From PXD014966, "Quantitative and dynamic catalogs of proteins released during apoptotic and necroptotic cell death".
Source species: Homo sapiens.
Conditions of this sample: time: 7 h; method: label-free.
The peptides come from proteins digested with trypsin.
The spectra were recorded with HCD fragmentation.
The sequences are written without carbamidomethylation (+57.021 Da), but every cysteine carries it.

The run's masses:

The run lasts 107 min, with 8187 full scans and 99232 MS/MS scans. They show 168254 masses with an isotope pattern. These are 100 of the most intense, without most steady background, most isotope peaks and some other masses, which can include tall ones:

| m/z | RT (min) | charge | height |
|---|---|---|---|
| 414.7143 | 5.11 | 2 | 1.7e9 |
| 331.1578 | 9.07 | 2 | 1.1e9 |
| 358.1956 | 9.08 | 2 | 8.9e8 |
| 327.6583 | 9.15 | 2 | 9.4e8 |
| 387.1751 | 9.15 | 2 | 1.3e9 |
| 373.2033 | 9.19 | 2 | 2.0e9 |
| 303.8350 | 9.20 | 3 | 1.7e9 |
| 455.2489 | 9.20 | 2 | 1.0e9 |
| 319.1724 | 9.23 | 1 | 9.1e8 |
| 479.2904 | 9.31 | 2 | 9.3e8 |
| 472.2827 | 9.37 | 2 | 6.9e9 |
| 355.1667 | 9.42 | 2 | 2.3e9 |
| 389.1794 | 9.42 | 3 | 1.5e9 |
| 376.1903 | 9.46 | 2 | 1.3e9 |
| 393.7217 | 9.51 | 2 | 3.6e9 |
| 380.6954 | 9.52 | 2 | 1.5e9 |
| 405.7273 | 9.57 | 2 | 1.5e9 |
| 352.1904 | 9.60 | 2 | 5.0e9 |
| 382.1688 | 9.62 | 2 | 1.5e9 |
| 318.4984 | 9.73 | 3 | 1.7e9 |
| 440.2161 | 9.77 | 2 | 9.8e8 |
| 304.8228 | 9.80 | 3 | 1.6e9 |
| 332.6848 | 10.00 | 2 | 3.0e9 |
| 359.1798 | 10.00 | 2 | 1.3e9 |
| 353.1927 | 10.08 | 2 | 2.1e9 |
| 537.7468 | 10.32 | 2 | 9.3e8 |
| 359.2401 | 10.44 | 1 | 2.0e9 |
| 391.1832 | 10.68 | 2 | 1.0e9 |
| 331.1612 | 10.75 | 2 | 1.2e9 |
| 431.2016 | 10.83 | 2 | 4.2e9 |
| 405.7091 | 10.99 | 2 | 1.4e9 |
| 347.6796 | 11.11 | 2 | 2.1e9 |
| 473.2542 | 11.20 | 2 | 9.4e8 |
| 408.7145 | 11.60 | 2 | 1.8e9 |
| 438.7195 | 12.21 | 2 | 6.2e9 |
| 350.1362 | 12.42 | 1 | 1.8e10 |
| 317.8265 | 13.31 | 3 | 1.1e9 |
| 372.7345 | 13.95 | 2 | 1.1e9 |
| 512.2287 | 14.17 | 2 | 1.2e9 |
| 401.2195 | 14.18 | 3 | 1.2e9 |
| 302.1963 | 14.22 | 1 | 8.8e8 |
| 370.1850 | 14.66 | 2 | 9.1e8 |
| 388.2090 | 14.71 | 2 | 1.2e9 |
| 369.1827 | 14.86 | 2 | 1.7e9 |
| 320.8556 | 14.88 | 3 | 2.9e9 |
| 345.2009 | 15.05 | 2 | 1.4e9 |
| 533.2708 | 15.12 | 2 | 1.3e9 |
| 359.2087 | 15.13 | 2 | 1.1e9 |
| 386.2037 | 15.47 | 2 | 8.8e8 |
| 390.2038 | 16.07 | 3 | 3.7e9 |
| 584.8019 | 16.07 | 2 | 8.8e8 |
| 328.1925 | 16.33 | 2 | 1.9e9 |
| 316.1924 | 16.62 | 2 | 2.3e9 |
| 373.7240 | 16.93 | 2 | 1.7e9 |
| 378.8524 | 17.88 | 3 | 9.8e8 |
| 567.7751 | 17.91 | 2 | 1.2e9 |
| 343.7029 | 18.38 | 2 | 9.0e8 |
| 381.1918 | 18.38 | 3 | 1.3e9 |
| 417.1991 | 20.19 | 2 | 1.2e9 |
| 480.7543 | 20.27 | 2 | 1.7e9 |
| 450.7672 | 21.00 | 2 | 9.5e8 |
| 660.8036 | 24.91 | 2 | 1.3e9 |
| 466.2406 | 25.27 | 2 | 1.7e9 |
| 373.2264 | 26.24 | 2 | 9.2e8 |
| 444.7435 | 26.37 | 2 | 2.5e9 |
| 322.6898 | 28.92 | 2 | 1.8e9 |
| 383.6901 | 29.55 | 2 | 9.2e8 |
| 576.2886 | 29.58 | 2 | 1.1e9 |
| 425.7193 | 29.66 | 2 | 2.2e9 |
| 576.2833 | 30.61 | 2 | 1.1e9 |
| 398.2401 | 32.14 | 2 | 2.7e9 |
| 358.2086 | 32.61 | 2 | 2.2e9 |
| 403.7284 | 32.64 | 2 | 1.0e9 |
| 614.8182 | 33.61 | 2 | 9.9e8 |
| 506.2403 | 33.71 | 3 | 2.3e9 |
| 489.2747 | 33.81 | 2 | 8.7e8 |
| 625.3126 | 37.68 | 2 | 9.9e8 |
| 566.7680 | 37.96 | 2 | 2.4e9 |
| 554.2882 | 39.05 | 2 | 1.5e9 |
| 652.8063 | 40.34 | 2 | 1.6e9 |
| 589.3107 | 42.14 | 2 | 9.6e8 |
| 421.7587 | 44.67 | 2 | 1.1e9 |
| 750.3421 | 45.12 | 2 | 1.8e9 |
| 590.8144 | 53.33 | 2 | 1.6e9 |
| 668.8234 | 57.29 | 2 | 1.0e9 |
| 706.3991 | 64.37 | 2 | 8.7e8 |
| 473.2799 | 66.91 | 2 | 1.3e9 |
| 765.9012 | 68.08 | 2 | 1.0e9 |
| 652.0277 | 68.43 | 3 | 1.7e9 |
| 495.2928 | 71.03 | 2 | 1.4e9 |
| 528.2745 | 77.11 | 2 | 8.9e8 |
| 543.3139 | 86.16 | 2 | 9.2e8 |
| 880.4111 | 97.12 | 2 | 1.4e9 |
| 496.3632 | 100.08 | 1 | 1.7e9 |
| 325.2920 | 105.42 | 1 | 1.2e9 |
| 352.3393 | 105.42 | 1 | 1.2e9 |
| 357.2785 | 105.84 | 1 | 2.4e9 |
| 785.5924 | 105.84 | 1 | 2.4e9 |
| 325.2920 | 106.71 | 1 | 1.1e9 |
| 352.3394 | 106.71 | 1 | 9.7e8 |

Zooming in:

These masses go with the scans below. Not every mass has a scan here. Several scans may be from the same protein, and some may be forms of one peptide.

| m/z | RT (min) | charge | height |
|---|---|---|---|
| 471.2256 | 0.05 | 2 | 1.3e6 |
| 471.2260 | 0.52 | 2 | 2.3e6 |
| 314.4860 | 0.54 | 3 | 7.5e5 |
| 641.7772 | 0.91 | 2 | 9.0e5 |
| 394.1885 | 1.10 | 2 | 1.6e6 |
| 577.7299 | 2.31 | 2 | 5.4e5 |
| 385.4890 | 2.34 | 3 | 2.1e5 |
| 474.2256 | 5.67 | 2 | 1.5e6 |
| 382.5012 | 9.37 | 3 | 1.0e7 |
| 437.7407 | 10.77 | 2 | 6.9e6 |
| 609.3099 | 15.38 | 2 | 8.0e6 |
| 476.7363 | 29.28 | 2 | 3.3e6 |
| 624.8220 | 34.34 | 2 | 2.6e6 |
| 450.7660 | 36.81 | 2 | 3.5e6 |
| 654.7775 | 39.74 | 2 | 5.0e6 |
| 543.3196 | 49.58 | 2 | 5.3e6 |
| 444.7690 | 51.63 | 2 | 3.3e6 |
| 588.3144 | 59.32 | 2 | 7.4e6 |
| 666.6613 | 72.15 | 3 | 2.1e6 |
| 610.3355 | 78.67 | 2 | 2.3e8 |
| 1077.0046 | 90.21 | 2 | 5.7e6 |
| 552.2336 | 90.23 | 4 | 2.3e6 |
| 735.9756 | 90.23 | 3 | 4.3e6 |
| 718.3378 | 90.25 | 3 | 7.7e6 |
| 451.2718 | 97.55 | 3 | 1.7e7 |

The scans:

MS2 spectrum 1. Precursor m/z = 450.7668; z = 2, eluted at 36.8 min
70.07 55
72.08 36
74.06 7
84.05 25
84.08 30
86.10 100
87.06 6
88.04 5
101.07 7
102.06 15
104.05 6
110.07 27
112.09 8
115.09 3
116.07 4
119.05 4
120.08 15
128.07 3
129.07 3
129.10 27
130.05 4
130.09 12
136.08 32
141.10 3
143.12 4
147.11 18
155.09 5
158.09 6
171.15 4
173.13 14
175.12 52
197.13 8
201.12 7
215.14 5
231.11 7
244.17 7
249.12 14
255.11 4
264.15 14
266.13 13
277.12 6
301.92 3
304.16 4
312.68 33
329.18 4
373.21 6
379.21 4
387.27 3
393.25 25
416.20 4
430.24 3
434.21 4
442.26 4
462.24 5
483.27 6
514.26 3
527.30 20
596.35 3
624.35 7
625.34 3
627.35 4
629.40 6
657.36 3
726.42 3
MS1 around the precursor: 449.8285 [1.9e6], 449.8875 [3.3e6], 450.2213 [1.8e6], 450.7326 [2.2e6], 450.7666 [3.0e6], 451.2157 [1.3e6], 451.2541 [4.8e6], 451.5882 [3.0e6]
What it could be:
* DRLELVR | 0.95
Fragment assignments:
| m/z | ion |
|---|---|
| 72.08 | imm. V |
| 84.05 | imm. E-H2O |
| 86.10 | imm. L/I |
| 88.04 | a_1 |
| 102.06 | imm. E |
| 112.09 | imm. R-NH3 |
| 158.09 | y_1-NH3 |
| 175.12 | y_1 |
| 249.12 | b_4-NH3^2 |
| 255.11 | b_2-NH3 |
| 387.27 | y_3 |
| 393.25 | y_6^2 |
| 442.26 | precursor-NH3^2 |
| 514.26 | b_4 |
| 627.35 | b_5 |
| 629.40 | y_5 |
| 726.42 | b_6 |

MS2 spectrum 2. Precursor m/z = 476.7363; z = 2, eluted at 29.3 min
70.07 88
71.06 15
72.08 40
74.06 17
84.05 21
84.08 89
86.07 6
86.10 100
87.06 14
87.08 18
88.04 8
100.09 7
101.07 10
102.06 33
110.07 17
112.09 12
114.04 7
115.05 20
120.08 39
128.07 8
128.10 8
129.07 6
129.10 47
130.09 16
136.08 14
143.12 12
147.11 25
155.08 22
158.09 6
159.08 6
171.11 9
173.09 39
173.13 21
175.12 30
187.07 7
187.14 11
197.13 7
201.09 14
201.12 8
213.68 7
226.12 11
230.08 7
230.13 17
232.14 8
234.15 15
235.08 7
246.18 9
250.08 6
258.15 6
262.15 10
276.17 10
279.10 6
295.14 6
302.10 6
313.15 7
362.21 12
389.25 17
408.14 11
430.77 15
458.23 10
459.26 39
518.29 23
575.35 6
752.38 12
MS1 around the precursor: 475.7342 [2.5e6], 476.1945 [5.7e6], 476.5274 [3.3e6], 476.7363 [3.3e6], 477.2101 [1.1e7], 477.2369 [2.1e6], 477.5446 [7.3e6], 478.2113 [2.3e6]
What it could be:
* AEDYEVVK | 0.90
Fragment assignments:
| m/z | ion |
|---|---|
| 72.08 | imm. V |
| 84.05 | imm. E-H2O |
| 84.08 | imm. K-NH3 |
| 88.04 | imm. D |
| 102.06 | imm. E |
| 129.10 | y_1-H2O |
| 130.09 | y_1-NH3 |
| 136.08 | imm. Y |
| 147.11 | y_1 |
| 173.09 | a_2 |
| 201.09 | b_2 |
| 246.18 | y_2 |
| 752.38 | y_6 |

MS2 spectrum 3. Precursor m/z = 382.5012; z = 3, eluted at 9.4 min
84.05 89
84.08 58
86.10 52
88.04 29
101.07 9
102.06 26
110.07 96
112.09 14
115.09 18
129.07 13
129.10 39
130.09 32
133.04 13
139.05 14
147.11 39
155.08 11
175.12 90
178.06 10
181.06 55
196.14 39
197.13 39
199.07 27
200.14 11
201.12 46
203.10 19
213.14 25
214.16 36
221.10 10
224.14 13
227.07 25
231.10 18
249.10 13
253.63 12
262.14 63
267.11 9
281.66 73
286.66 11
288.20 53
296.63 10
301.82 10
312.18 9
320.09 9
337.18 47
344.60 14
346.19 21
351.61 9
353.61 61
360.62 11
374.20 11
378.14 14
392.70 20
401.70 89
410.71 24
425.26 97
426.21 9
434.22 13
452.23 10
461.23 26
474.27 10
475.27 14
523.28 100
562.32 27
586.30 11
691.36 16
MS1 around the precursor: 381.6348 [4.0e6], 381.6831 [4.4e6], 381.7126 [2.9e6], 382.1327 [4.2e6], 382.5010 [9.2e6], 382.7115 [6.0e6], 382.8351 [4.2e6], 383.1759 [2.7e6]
What it could be:
* AAHDNM[Oxidation]DIDK | 0.60
Fragment assignments:
| m/z | ion |
|---|---|
| 84.08 | imm. K-NH3 |
| 86.10 | imm. L/I |
| 88.04 | imm. D |
| 110.07 | imm. H |
| 115.09 | a_2 |
| 129.10 | y_1-H2O |
| 130.09 | y_1-NH3 |
| 147.11 | y_1 |
| 262.14 | y_2 |

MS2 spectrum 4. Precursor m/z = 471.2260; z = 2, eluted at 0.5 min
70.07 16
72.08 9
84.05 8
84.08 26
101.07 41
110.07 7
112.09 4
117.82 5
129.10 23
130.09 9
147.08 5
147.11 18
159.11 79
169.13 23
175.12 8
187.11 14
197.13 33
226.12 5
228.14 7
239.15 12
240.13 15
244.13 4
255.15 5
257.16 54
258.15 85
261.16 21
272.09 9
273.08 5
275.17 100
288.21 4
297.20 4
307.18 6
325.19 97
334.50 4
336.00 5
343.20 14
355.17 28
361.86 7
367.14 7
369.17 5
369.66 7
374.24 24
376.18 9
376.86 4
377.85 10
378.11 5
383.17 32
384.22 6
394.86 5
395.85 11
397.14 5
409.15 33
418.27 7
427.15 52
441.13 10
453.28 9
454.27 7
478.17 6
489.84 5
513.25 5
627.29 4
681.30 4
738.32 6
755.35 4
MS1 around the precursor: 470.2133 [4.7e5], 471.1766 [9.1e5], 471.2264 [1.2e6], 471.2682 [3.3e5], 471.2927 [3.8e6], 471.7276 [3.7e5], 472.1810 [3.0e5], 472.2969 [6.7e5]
What it could be:
* SVQNHN[Deamidated]NK | 0.95
Fragment assignments:
| m/z | ion |
|---|---|
| 72.08 | imm. V |
| 84.05 | imm. Q-NH3 |
| 84.08 | imm. K-NH3 |
| 101.07 | imm. Q |
| 110.07 | imm. H |
| 129.10 | y_1-H2O |
| 130.09 | y_1-NH3 |
| 147.11 | y_1 |
| 159.11 | a_2 |
| 187.11 | b_2 |
| 244.13 | y_2-NH3 |
| 261.16 | y_2 |
| 369.66 | y_6-NH3^2 |
| 376.18 | y_3 |
| 513.25 | y_4 |
| 627.29 | y_5 |
| 681.30 | b_6 |
| 738.32 | y_6-NH3 |
| 755.35 | y_6 |

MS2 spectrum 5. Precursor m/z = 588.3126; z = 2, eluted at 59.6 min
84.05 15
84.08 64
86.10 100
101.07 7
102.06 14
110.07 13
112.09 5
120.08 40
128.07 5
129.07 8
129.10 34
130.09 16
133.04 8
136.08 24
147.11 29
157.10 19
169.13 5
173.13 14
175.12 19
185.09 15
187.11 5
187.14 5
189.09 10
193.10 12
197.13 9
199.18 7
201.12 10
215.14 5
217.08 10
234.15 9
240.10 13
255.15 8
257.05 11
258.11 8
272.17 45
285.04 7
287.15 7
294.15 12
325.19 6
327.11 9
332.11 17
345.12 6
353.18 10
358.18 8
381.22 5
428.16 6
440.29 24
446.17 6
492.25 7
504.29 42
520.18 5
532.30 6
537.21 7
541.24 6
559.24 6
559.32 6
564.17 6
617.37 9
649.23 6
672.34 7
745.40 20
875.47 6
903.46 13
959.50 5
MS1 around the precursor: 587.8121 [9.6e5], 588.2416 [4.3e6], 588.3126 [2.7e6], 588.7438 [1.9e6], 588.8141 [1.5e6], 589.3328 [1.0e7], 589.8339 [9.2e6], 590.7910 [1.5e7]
What it could be:
* PSCTIIPLM[Oxidation]K | 0.99
Fragment assignments:
| m/z | ion |
|---|---|
| 84.08 | imm. K-NH3 |
| 86.10 | imm. L/I |
| 129.10 | y_1-H2O |
| 130.09 | y_1-NH3 |
| 133.04 | imm. C(cam) |
| 147.11 | y_1 |
| 157.10 | a_2 |
| 185.09 | b_2 |
| 294.15 | y_2 |
| 327.11 | b_3-H2O |
| 345.12 | b_3 |
| 358.18 | internal-PLM[Oxidation] |
| 428.16 | b_4-H2O |
| 440.29 | y_4-CH4SO |
| 446.17 | b_4 |
| 504.29 | y_4 |
| 541.24 | b_5-H2O |
| 617.37 | y_5 |
| 672.34 | b_6 |

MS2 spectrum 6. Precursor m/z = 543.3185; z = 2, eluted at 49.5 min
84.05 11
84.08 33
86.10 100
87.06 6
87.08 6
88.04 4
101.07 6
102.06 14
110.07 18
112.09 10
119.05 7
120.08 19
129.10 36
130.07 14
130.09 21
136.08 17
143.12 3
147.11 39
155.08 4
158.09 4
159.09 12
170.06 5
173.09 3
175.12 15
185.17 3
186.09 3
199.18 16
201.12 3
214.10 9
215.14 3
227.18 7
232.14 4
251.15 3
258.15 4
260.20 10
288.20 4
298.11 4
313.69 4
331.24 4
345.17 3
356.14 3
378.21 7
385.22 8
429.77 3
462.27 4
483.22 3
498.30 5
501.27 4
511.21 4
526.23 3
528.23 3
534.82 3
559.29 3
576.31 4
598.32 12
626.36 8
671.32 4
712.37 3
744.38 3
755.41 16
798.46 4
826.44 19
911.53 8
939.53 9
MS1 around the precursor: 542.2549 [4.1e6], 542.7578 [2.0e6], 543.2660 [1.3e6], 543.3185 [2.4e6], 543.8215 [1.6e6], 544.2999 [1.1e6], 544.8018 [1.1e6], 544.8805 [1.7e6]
What it could be:
* RLDIQEALK | 0.99
Fragment assignments:
| m/z | ion |
|---|---|
| 84.05 | imm. E-H2O |
| 84.08 | imm. K-NH3 |
| 86.10 | imm. L/I |
| 88.04 | imm. D |
| 101.07 | imm. Q |
| 102.06 | imm. E |
| 112.09 | imm. R-NH3 |
| 129.10 | y_1-H2O |
| 130.09 | y_1-NH3 |
| 147.11 | y_1 |
| 260.20 | y_2 |
| 313.69 | b_5^2 |
| 378.21 | b_6^2 |
| 385.22 | b_3 |
| 498.30 | b_4 |
| 626.36 | b_5 |
| 755.41 | b_6 |
| 826.44 | b_7 |
| 911.53 | a_8 |
| 939.53 | b_8 |

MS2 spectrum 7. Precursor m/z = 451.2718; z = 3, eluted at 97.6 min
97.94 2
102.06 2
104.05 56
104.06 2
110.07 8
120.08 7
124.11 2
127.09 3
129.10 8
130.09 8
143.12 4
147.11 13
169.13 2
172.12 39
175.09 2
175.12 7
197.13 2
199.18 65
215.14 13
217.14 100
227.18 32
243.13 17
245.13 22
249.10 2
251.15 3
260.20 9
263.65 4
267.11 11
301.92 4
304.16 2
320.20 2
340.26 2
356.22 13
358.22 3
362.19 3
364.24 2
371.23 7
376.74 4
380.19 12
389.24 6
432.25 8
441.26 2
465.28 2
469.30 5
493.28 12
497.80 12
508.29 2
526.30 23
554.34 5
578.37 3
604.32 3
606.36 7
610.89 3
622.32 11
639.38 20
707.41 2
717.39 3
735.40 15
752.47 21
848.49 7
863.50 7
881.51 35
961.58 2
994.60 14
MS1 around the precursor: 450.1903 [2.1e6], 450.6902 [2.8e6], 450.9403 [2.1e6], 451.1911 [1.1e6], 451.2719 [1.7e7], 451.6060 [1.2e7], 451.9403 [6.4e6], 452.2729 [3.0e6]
What it could be:
* MLLLEILHEIK | 0.99
Fragment assignments:
| m/z | ion |
|---|---|
| 102.06 | imm. E |
| 104.05 | imm. M |
| 110.07 | imm. H |
| 129.10 | y_1-H2O |
| 130.09 | y_1-NH3 |
| 147.11 | y_1 |
| 199.18 | internal-LL-CO |
| 215.14 | internal-LE-CO |
| 217.14 | a_2 |
| 227.18 | internal-LL |
| 243.13 | internal-LE |
| 245.13 | b_2 |
| 249.10 | internal-HE-H2O |
| 251.15 | internal-LH |
| 260.20 | y_2 |
| 263.65 | y_4^2 |
| 267.11 | internal-HE |
| 320.20 | y_5^2 |
| 340.26 | internal-LLL |
| 356.22 | internal-LLE |
| 358.22 | b_3 |
| 362.19 | internal-LHE-H2O |
| 364.24 | internal-ILH |
| 371.23 | y_3-H2O |
| 376.74 | y_6^2 |
| 380.19 | internal-LHE |
| 389.24 | y_3 |
| 432.25 | y_7-H2O^2 |
| 441.26 | y_7^2 |
| 469.30 | internal-LLLE |
| 493.28 | internal-EILH |
| 497.80 | y_8^2 |
| 508.29 | y_4-H2O |
| 526.30 | y_4 |
| 610.89 | y_10^2 |
| 639.38 | y_5 |
| 752.47 | y_6 |
| 863.50 | y_7-H2O |
| 881.51 | y_7 |
| 994.60 | y_8 |

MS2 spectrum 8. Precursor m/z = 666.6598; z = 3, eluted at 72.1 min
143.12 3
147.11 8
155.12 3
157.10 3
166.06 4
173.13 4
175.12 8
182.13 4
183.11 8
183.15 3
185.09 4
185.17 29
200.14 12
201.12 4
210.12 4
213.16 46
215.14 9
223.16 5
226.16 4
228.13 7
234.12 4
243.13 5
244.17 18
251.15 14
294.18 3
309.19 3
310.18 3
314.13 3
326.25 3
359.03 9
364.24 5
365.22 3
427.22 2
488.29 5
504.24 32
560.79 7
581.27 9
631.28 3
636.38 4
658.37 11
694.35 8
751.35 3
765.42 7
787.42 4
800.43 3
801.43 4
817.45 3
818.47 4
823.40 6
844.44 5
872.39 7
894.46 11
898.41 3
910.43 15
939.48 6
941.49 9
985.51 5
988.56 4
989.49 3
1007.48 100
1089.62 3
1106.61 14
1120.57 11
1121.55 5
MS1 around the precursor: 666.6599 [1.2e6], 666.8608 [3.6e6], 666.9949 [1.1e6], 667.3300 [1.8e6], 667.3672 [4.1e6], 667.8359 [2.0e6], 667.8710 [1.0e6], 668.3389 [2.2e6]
What it could be:
* LHIIEVGTPPTGNQPFPK + an iron(III) ion in place of three protons (+52.911 Da) (site open) | 0.40
Fragment assignments:
| m/z | ion |
|---|---|
| 147.11 | y_1 |
| 223.16 | a_2 |
| 226.16 | y_2-H2O |
| 244.17 | y_2 |
| 251.15 | b_2 |
| 364.24 | b_3 |
| 488.29 | y_4 |
| 985.51 | y_9 |

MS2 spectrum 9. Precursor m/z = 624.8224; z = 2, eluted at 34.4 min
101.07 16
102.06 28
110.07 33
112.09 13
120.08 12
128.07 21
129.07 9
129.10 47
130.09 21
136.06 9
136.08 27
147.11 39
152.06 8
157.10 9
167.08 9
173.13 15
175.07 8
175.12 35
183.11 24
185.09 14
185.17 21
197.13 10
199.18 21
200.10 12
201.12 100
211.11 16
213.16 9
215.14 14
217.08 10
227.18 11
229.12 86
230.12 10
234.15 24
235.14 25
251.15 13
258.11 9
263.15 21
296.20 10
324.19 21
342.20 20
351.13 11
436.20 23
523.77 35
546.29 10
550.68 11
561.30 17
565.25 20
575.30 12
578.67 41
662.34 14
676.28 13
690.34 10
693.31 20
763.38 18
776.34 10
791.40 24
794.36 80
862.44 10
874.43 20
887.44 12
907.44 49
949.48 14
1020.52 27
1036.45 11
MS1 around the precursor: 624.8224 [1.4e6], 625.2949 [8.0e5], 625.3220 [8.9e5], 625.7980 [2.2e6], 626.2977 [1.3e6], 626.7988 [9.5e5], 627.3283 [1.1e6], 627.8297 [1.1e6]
What it could be:
* EVILTQESDSK | 0.99
Fragment assignments:
| m/z | ion |
|---|---|
| 101.07 | imm. Q |
| 102.06 | a_1 |
| 129.10 | y_1-H2O |
| 130.09 | y_1-NH3 |
| 147.11 | y_1 |
| 185.17 | internal-VI-CO |
| 197.13 | internal-LT-H2O |
| 199.18 | internal-IL-CO |
| 201.12 | a_2 |
| 211.11 | b_2-H2O |
| 213.16 | internal-VI |
| 215.14 | internal-LT |
| 217.08 | internal-ES |
| 227.18 | internal-IL |
| 229.12 | b_2 |
| 230.12 | internal-TQ |
| 234.15 | y_2 |
| 258.11 | internal-QE |
| 324.19 | b_3-H2O |
| 342.20 | b_3 |
| 436.20 | y_4 |
| 565.25 | y_5 |
| 676.28 | y_6-NH3 |
| 693.31 | y_6 |
| 776.34 | y_7-H2O |
| 794.36 | y_7 |
| 907.44 | y_8 |
| 1020.52 | y_9 |

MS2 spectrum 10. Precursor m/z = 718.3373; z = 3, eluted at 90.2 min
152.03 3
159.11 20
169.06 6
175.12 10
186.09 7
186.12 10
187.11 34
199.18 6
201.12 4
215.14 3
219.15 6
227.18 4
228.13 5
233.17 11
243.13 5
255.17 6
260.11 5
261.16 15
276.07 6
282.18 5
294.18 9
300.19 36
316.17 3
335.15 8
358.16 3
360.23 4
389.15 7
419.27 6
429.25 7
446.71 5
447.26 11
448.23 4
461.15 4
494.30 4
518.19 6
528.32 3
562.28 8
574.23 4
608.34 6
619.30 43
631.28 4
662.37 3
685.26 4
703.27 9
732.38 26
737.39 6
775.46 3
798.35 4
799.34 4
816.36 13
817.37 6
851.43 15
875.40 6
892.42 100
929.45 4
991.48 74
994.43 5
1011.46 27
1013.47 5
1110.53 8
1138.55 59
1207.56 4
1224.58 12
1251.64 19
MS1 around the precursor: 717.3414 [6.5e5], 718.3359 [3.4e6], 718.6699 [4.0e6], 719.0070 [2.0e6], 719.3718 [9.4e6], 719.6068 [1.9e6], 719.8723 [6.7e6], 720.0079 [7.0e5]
What it could be:
* GQCDLELINVCNENSLFK | 0.99
Fragment assignments:
| m/z | ion |
|---|---|
| 169.06 | b_2-NH3 |
| 186.09 | b_2 |
| 294.18 | y_2 |
| 461.15 | b_4 |
| 494.30 | y_4 |
| 574.23 | b_5 |
| 608.34 | y_5 |
| 685.26 | b_6-H2O |
| 703.27 | b_6 |
| 737.39 | y_6 |
| 798.35 | b_7-H2O |
| 799.34 | b_7-NH3 |
| 816.36 | b_7 |
| 851.43 | y_7 |
| 929.45 | b_8 |
| 994.43 | y_8-NH3 |
| 1011.46 | y_8 |
| 1110.53 | y_9 |
| 1207.56 | y_10-NH3 |
| 1224.58 | y_10 |

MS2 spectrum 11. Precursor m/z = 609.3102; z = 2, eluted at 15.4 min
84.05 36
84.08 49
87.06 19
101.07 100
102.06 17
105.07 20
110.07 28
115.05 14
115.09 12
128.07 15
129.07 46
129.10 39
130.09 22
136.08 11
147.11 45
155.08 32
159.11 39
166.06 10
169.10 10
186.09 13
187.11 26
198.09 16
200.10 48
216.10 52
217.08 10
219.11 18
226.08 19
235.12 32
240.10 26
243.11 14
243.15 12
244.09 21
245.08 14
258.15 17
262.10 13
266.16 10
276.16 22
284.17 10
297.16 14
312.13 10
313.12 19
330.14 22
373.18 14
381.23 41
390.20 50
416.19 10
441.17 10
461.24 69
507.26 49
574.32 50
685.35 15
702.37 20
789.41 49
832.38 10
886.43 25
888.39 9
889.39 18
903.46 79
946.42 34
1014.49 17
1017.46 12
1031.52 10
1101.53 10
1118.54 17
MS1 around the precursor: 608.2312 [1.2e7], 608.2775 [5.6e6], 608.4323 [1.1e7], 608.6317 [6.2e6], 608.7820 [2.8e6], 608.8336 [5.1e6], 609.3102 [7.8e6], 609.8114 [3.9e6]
What it could be:
* VSQNSQLANEK | 0.99
Fragment assignments:
| m/z | ion |
|---|---|
| 84.05 | imm. E-H2O |
| 84.08 | imm. K-NH3 |
| 87.06 | imm. N |
| 101.07 | imm. Q |
| 102.06 | imm. E |
| 129.10 | y_1-H2O |
| 130.09 | y_1-NH3 |
| 147.11 | y_1 |
| 159.11 | a_2 |
| 169.10 | b_2-H2O |
| 187.11 | b_2 |
| 258.15 | y_2-H2O |
| 276.16 | y_2 |
| 297.16 | b_3-H2O |
| 312.13 | internal-SQN-H2O |
| 330.14 | internal-SQN |
| 390.20 | y_3 |
| 461.24 | y_4 |
| 507.26 | y_9-H2O^2 |
| 574.32 | y_5 |
| 685.35 | y_6-NH3 |
| 702.37 | y_6 |
| 789.41 | y_7 |
| 886.43 | y_8-NH3 |
| 903.46 | y_8 |
| 1014.49 | y_9-NH3 |
| 1031.52 | y_9 |
| 1101.53 | y_10-NH3 |
| 1118.54 | y_10 |

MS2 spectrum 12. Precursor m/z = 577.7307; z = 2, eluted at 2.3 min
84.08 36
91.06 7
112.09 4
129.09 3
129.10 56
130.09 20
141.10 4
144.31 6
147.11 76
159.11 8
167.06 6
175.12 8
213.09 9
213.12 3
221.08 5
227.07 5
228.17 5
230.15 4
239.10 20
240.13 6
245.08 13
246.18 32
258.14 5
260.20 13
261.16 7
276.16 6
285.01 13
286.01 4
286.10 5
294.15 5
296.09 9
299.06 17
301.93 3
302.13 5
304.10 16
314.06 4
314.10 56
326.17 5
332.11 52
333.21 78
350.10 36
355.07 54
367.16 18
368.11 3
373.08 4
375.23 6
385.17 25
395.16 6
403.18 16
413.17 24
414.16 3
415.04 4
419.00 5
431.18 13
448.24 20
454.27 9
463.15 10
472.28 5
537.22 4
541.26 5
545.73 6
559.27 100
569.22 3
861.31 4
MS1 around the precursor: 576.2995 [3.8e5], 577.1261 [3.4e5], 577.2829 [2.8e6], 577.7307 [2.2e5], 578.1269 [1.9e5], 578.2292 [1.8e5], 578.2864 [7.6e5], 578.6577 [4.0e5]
What it could be:
* KEEEDDDM[Oxidation]K | 0.90
Fragment assignments:
| m/z | ion |
|---|---|
| 84.08 | imm. K-NH3 |
| 129.10 | y_1-H2O |
| 130.09 | y_1-NH3 |
| 147.11 | y_1 |
| 230.15 | a_2 |
| 240.13 | b_2-H2O |
| 258.14 | b_2 |
| 294.15 | y_2 |
| 545.73 | precursor-CH4SO^2 |
| 569.22 | precursor-NH3^2 |
| 861.31 | b_7 |

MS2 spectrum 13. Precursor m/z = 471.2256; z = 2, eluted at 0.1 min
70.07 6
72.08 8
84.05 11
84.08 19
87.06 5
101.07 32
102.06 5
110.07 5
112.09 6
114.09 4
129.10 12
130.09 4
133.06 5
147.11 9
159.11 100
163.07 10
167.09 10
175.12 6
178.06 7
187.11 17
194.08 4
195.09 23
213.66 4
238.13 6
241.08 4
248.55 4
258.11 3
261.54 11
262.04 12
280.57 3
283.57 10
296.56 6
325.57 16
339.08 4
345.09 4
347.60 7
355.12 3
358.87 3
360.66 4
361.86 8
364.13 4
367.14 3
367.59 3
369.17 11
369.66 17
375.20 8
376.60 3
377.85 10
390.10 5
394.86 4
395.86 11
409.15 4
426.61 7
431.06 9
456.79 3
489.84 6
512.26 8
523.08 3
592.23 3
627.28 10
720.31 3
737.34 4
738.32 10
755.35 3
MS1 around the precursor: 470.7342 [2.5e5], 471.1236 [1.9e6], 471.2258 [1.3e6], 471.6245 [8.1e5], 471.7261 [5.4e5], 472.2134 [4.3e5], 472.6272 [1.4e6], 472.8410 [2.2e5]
The same precursor as scan 4 and at about the same time. A modification may sit on another residue here, which would move the fragments between the two sites. The peaks in common include that scan's b_2, y_1, y_5 and y_6.
What it could be:
* SVQN[Deamidated]HNNK | 0.98
Fragment assignments:
| m/z | ion |
|---|---|
| 72.08 | imm. V |
| 84.05 | imm. Q-NH3 |
| 84.08 | imm. K-NH3 |
| 87.06 | imm. N |
| 101.07 | imm. Q |
| 110.07 | imm. H |
| 129.10 | y_1-H2O |
| 130.09 | y_1-NH3 |
| 147.11 | y_1 |
| 159.11 | a_2 |
| 187.11 | b_2 |
| 369.66 | y_6-NH3^2 |
| 375.20 | y_3 |
| 512.26 | y_4 |
| 627.28 | y_5 |
| 738.32 | y_6-NH3 |
| 755.35 | y_6 |

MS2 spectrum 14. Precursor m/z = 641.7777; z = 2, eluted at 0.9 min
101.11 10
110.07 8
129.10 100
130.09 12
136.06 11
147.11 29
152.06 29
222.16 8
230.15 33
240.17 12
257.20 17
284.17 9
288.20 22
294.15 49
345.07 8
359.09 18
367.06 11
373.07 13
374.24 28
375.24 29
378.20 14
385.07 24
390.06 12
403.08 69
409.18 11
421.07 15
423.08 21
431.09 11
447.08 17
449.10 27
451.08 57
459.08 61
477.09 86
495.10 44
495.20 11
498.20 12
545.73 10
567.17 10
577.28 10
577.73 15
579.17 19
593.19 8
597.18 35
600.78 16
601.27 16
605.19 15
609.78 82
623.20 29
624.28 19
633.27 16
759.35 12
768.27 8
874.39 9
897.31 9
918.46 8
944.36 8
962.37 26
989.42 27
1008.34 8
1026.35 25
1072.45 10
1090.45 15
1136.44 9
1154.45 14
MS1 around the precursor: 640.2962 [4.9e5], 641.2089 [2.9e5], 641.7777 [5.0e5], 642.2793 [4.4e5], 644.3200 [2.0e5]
Compared with scan 12, this peptide measures about 128.09 Da heavier. Shared peaks include that scan's y_1 and y_2. Moved by the same mass: scan 12's b_7 to 989.42 (b_8 here).
What it could be:
* KKEEEDDDM[Oxidation]K | 0.99
Fragment assignments:
| m/z | ion |
|---|---|
| 101.11 | a_1 |
| 129.10 | y_1-H2O |
| 130.09 | y_1-NH3 |
| 147.11 | y_1 |
| 230.15 | y_2-CH4SO |
| 240.17 | b_2-NH3 |
| 257.20 | b_2 |
| 294.15 | y_2 |
| 409.18 | y_3 |
| 495.20 | b_8^2 |
| 545.73 | y_9-CH4SO^2 |
| 577.73 | y_9^2 |
| 609.78 | precursor-CH4SO^2 |
| 633.27 | precursor-NH3^2 |
| 759.35 | b_6 |
| 768.27 | y_6 |
| 874.39 | b_7 |
| 897.31 | y_7 |
| 962.37 | y_8-CH4SO |
| 989.42 | b_8 |
| 1008.34 | y_8-H2O |
| 1026.35 | y_8 |
| 1072.45 | b_9-CH4SO |
| 1090.45 | y_9-CH4SO |
| 1136.44 | b_9 |
| 1154.45 | y_9 |

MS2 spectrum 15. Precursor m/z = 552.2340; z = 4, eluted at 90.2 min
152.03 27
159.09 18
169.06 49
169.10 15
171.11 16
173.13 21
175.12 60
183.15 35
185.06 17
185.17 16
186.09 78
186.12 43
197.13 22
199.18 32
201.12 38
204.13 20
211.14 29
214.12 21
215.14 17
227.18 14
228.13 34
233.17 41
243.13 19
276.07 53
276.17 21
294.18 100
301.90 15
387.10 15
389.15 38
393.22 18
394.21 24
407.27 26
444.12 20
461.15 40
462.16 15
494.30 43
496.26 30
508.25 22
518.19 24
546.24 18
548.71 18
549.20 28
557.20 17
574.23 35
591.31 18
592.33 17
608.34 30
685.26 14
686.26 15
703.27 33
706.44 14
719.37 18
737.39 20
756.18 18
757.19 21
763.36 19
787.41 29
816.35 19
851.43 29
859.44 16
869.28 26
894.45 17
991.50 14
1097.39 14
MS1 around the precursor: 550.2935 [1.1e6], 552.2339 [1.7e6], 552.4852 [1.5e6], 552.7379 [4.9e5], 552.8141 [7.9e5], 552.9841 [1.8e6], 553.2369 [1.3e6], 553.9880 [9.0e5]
Compared with scan 10, this peptide measures about 52.92 Da heavier. The peaks in common include that scan's b_2, b_4, b_5, y_2, y_4, y_5, y_6 and y_7. Shifted by that mass: that scan's b_6 to 756.18, b_7 to 869.28.
What it could be:
* GQCDLELINVCNENSLFK and an iron(III) ion in place of three protons (+52.911 Da), position not fixed by the fragments | 0.90
Fragment assignments:
| m/z | ion |
|---|---|
| 169.06 | b_2-NH3 |
| 186.09 | b_2 |
| 204.13 | y_3^2 |
| 294.18 | y_2 |
| 389.15 | internal-CDL |
| 407.27 | y_3 |
| 444.12 | b_4-NH3 |
| 461.15 | b_4 |
| 494.30 | y_4 |
| 546.24 | a_5 |
| 557.20 | b_5-NH3 |
| 574.23 | b_5 |
| 591.31 | y_5-NH3 |
| 608.34 | y_5 |
| 719.37 | y_6-H2O |
| 737.39 | y_6 |
| 756.18 | b_6 |
| 851.43 | y_7 |
| 869.28 | b_7 |

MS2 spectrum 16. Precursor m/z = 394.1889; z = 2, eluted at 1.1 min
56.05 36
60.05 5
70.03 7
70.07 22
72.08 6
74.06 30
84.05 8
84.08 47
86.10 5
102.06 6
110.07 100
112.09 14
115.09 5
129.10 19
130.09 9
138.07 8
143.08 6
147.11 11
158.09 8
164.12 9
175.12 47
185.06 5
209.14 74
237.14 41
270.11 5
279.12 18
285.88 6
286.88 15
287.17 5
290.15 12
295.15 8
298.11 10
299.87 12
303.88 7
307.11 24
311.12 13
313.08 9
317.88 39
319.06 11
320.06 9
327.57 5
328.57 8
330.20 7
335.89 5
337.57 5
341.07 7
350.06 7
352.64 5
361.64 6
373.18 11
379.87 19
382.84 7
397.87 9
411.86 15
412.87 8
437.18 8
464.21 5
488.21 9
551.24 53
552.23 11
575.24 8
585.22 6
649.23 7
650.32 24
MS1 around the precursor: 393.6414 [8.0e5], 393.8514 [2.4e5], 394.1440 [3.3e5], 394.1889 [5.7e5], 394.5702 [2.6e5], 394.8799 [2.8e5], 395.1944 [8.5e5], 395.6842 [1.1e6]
What it could be:
* HVSSSDR | 0.99
Fragment assignments:
| m/z | ion |
|---|---|
| 60.05 | imm. S |
| 72.08 | imm. V |
| 110.07 | imm. H |
| 112.09 | imm. R-NH3 |
| 158.09 | y_1-NH3 |
| 175.12 | y_1 |
| 209.14 | a_2 |
| 237.14 | b_2 |
| 290.15 | y_2 |
| 464.21 | y_4 |
| 551.24 | y_5 |
| 650.32 | y_6 |

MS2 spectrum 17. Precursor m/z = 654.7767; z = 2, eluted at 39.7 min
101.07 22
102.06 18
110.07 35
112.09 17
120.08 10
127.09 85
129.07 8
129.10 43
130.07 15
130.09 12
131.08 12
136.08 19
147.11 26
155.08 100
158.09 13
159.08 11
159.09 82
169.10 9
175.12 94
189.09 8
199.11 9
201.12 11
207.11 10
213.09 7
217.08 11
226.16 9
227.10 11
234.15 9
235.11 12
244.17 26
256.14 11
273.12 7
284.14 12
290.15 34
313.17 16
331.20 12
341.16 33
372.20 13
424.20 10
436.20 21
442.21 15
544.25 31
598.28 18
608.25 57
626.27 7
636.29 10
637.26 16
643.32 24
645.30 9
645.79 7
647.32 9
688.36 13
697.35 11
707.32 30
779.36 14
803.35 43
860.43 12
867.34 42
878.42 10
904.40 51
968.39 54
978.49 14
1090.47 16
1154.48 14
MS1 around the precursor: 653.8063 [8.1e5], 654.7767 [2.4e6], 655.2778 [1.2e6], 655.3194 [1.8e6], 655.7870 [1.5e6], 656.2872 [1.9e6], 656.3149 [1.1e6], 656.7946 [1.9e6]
What it could be:
* GPWTCVGDM[Oxidation]NR | 0.99
Fragment assignments:
| m/z | ion |
|---|---|
| 112.09 | imm. R-NH3 |
| 127.09 | a_2 |
| 155.08 | b_2 |
| 158.09 | y_1-NH3 |
| 159.09 | imm. W |
| 175.12 | y_1 |
| 256.14 | internal-PW-CO |
| 284.14 | internal-PW |
| 313.17 | a_3 |
| 341.16 | b_3 |
| 372.20 | y_3-CH4SO |
| 424.20 | b_4-H2O |
| 436.20 | y_3 |
| 442.21 | b_4 |
| 544.25 | y_5-CH4SO |
| 608.25 | y_5 |
| 626.27 | y_10^2 |
| 643.32 | y_6-CH4SO |
| 707.32 | y_6 |
| 803.35 | y_7-CH4SO |
| 867.34 | y_7 |
| 904.40 | y_8-CH4SO |
| 968.39 | y_8 |
| 1090.47 | y_9-CH4SO |
| 1154.48 | y_9 |

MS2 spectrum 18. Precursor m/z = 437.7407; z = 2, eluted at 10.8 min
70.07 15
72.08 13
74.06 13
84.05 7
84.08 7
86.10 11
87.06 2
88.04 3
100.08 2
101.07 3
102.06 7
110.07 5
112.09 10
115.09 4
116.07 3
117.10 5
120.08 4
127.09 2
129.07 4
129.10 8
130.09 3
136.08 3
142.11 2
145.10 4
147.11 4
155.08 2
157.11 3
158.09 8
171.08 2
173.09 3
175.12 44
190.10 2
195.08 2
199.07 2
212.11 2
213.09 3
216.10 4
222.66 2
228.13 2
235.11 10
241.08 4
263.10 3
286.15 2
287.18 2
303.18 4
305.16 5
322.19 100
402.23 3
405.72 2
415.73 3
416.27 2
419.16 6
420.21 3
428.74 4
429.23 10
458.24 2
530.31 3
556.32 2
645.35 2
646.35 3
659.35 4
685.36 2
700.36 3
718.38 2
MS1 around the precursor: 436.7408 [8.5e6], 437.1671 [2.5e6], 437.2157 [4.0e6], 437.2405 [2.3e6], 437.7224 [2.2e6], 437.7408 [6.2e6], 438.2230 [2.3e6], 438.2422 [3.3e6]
What it could be:
* RTEAIER | 0.85
Fragment assignments:
| m/z | ion |
|---|---|
| 74.06 | imm. T |
| 84.05 | imm. E-H2O |
| 86.10 | imm. L/I |
| 102.06 | imm. E |
| 112.09 | imm. R-NH3 |
| 157.11 | y_1-H2O |
| 158.09 | y_1-NH3 |
| 175.12 | y_1 |
| 286.15 | y_2-H2O |
| 428.74 | precursor-H2O^2 |
| 429.23 | precursor-NH3^2 |
| 458.24 | b_4 |
| 700.36 | b_6 |
| 718.38 | y_6 |

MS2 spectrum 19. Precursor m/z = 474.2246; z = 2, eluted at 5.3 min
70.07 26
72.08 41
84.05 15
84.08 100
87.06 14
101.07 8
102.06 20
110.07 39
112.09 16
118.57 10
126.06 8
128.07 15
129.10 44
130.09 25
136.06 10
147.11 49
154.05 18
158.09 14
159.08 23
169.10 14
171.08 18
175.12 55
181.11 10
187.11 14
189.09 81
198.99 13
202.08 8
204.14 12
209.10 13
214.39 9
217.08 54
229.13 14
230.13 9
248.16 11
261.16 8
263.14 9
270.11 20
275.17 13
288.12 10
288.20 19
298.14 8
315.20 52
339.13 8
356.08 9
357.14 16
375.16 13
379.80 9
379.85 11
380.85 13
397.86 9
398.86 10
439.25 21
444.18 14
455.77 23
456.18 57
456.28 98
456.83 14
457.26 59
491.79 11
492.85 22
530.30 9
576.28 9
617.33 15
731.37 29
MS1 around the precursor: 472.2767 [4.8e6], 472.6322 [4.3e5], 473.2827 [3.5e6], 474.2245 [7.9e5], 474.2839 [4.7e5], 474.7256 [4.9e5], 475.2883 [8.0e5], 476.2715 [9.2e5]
What it could be:
* SENSSQPAK | 0.99
Fragment assignments:
| m/z | ion |
|---|---|
| 70.07 | imm. P |
| 84.05 | imm. E-H2O |
| 84.08 | imm. K-NH3 |
| 87.06 | imm. N |
| 101.07 | imm. Q |
| 102.06 | imm. E |
| 129.10 | y_1-H2O |
| 130.09 | y_1-NH3 |
| 147.11 | y_1 |
| 189.09 | a_2 |
| 217.08 | b_2 |
| 315.20 | y_3 |
| 530.30 | y_5 |
| 617.33 | y_6 |
| 731.37 | y_7 |

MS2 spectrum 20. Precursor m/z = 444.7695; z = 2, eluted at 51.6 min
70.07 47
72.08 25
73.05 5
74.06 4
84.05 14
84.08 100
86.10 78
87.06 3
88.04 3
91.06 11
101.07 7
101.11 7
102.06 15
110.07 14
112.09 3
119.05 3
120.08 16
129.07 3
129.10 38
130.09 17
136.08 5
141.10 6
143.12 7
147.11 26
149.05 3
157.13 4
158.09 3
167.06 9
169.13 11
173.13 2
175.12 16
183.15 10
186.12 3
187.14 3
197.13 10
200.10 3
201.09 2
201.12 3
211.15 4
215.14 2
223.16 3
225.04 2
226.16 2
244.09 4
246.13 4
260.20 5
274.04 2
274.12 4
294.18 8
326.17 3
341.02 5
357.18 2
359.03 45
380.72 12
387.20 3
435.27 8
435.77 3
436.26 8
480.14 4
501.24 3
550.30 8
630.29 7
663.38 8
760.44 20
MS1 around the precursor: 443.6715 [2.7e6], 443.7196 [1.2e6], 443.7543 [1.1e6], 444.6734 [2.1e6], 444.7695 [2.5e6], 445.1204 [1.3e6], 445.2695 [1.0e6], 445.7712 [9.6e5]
What it could be:
* KPLDLFR | 0.95
Fragment assignments:
| m/z | ion |
|---|---|
| 70.07 | imm. P |
| 84.08 | imm. K-NH3 |
| 86.10 | imm. L/I |
| 88.04 | imm. D |
| 101.11 | a_1 |
| 112.09 | imm. R-NH3 |
| 120.08 | imm. F |
| 158.09 | y_1-NH3 |
| 175.12 | y_1 |
| 226.16 | b_2 |
| 326.17 | internal-PLD |
| 380.72 | y_6^2 |
| 435.27 | y_3 |
| 435.77 | precursor-H2O^2 |
| 436.26 | precursor-NH3^2 |
| 550.30 | y_4 |
| 663.38 | y_5 |
| 760.44 | y_6 |

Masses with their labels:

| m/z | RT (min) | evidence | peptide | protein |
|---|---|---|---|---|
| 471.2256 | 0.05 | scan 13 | SVQN[Deamidated]HNNK | CLTC |
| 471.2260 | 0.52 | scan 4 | SVQNHN[Deamidated]NK | CLTC |
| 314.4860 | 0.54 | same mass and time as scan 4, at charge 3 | SVQNHN[Deamidated]NK | CLTC |
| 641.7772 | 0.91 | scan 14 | KKEEEDDDM[Oxidation]K | CHMP4B |
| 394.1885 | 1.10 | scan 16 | HVSSSDR | TBC1D23 |
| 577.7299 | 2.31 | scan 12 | KEEEDDDM[Oxidation]K | CHMP4B |
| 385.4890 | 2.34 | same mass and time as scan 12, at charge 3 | KEEEDDDM[Oxidation]K | CHMP4B |
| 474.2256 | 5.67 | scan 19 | SENSSQPAK | NOP2 |
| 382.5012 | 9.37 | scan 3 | AAHDNM[Oxidation]DIDK (uncertain) | CHMP4B (or a close relative), if the peptide is right |
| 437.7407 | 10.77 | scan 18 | RTEAIER | SMAD4 (or a close relative) |
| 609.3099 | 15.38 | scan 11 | VSQNSQLANEK | ROCK1 |
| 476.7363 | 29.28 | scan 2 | AEDYEVVK | ROCK1 |
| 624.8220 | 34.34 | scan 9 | EVILTQESDSK | TBC1D23 |
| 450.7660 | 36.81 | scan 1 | DRLELVR | TBC1D2 |
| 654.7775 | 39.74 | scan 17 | GPWTCVGDM[Oxidation]NR | DNASE2 |
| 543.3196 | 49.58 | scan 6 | RLDIQEALK | SMARCD1 |
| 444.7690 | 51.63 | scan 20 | KPLDLFR | ARID1B |
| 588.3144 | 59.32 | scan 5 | PSCTIIPLM[Oxidation]K | FASN |
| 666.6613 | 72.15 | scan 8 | LHIIEVGTPPTGNQPFPK + an iron(III) ion in place of three protons (+52.911 Da) (site open) (only a guess) | CLTC, if the peptide is right |
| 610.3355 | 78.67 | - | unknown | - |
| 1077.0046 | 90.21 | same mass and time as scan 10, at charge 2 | GQCDLELINVCNENSLFK | CLTC |
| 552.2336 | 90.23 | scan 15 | GQCDLELINVCNENSLFK, carrying an iron(III) ion in place of three protons (+52.911 Da) at an undetermined site | CLTC |
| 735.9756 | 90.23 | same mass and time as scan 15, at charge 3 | GQCDLELINVCNENSLFK and an iron(III) ion in place of three protons (+52.911 Da), position not fixed by the fragments | CLTC |
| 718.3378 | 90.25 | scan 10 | GQCDLELINVCNENSLFK | CLTC |
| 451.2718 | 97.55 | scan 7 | MLLLEILHEIK | ERO1A |

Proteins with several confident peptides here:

- Scans 2 and 11: 2 peptides of Rho-associated protein kinase 1 (ROCK1, Q13464). These scans cover residues 73-80 and 529-539 of its 1354 residues.
- Scans 4, 10, 13 and 15: 2 peptides of Clathrin heavy chain 1 (CLTC, Q00610). These scans cover residues 924-941 and 1454-1461 of its 1675 residues. Scan 8 may belong here too.
- Scans 9 and 16: 2 peptides of TBC1 domain family member 23 (TBC1D23, Q9NUY8). These scans cover residues 243-253 and 534-540 of its 699 residues.
- Scans 12 and 14: 2 peptides of Charged multivesicular body protein 4b (CHMP4B, Q9H444). These scans cover residues 206-215 of its 224 residues. Scan 3 may belong here too.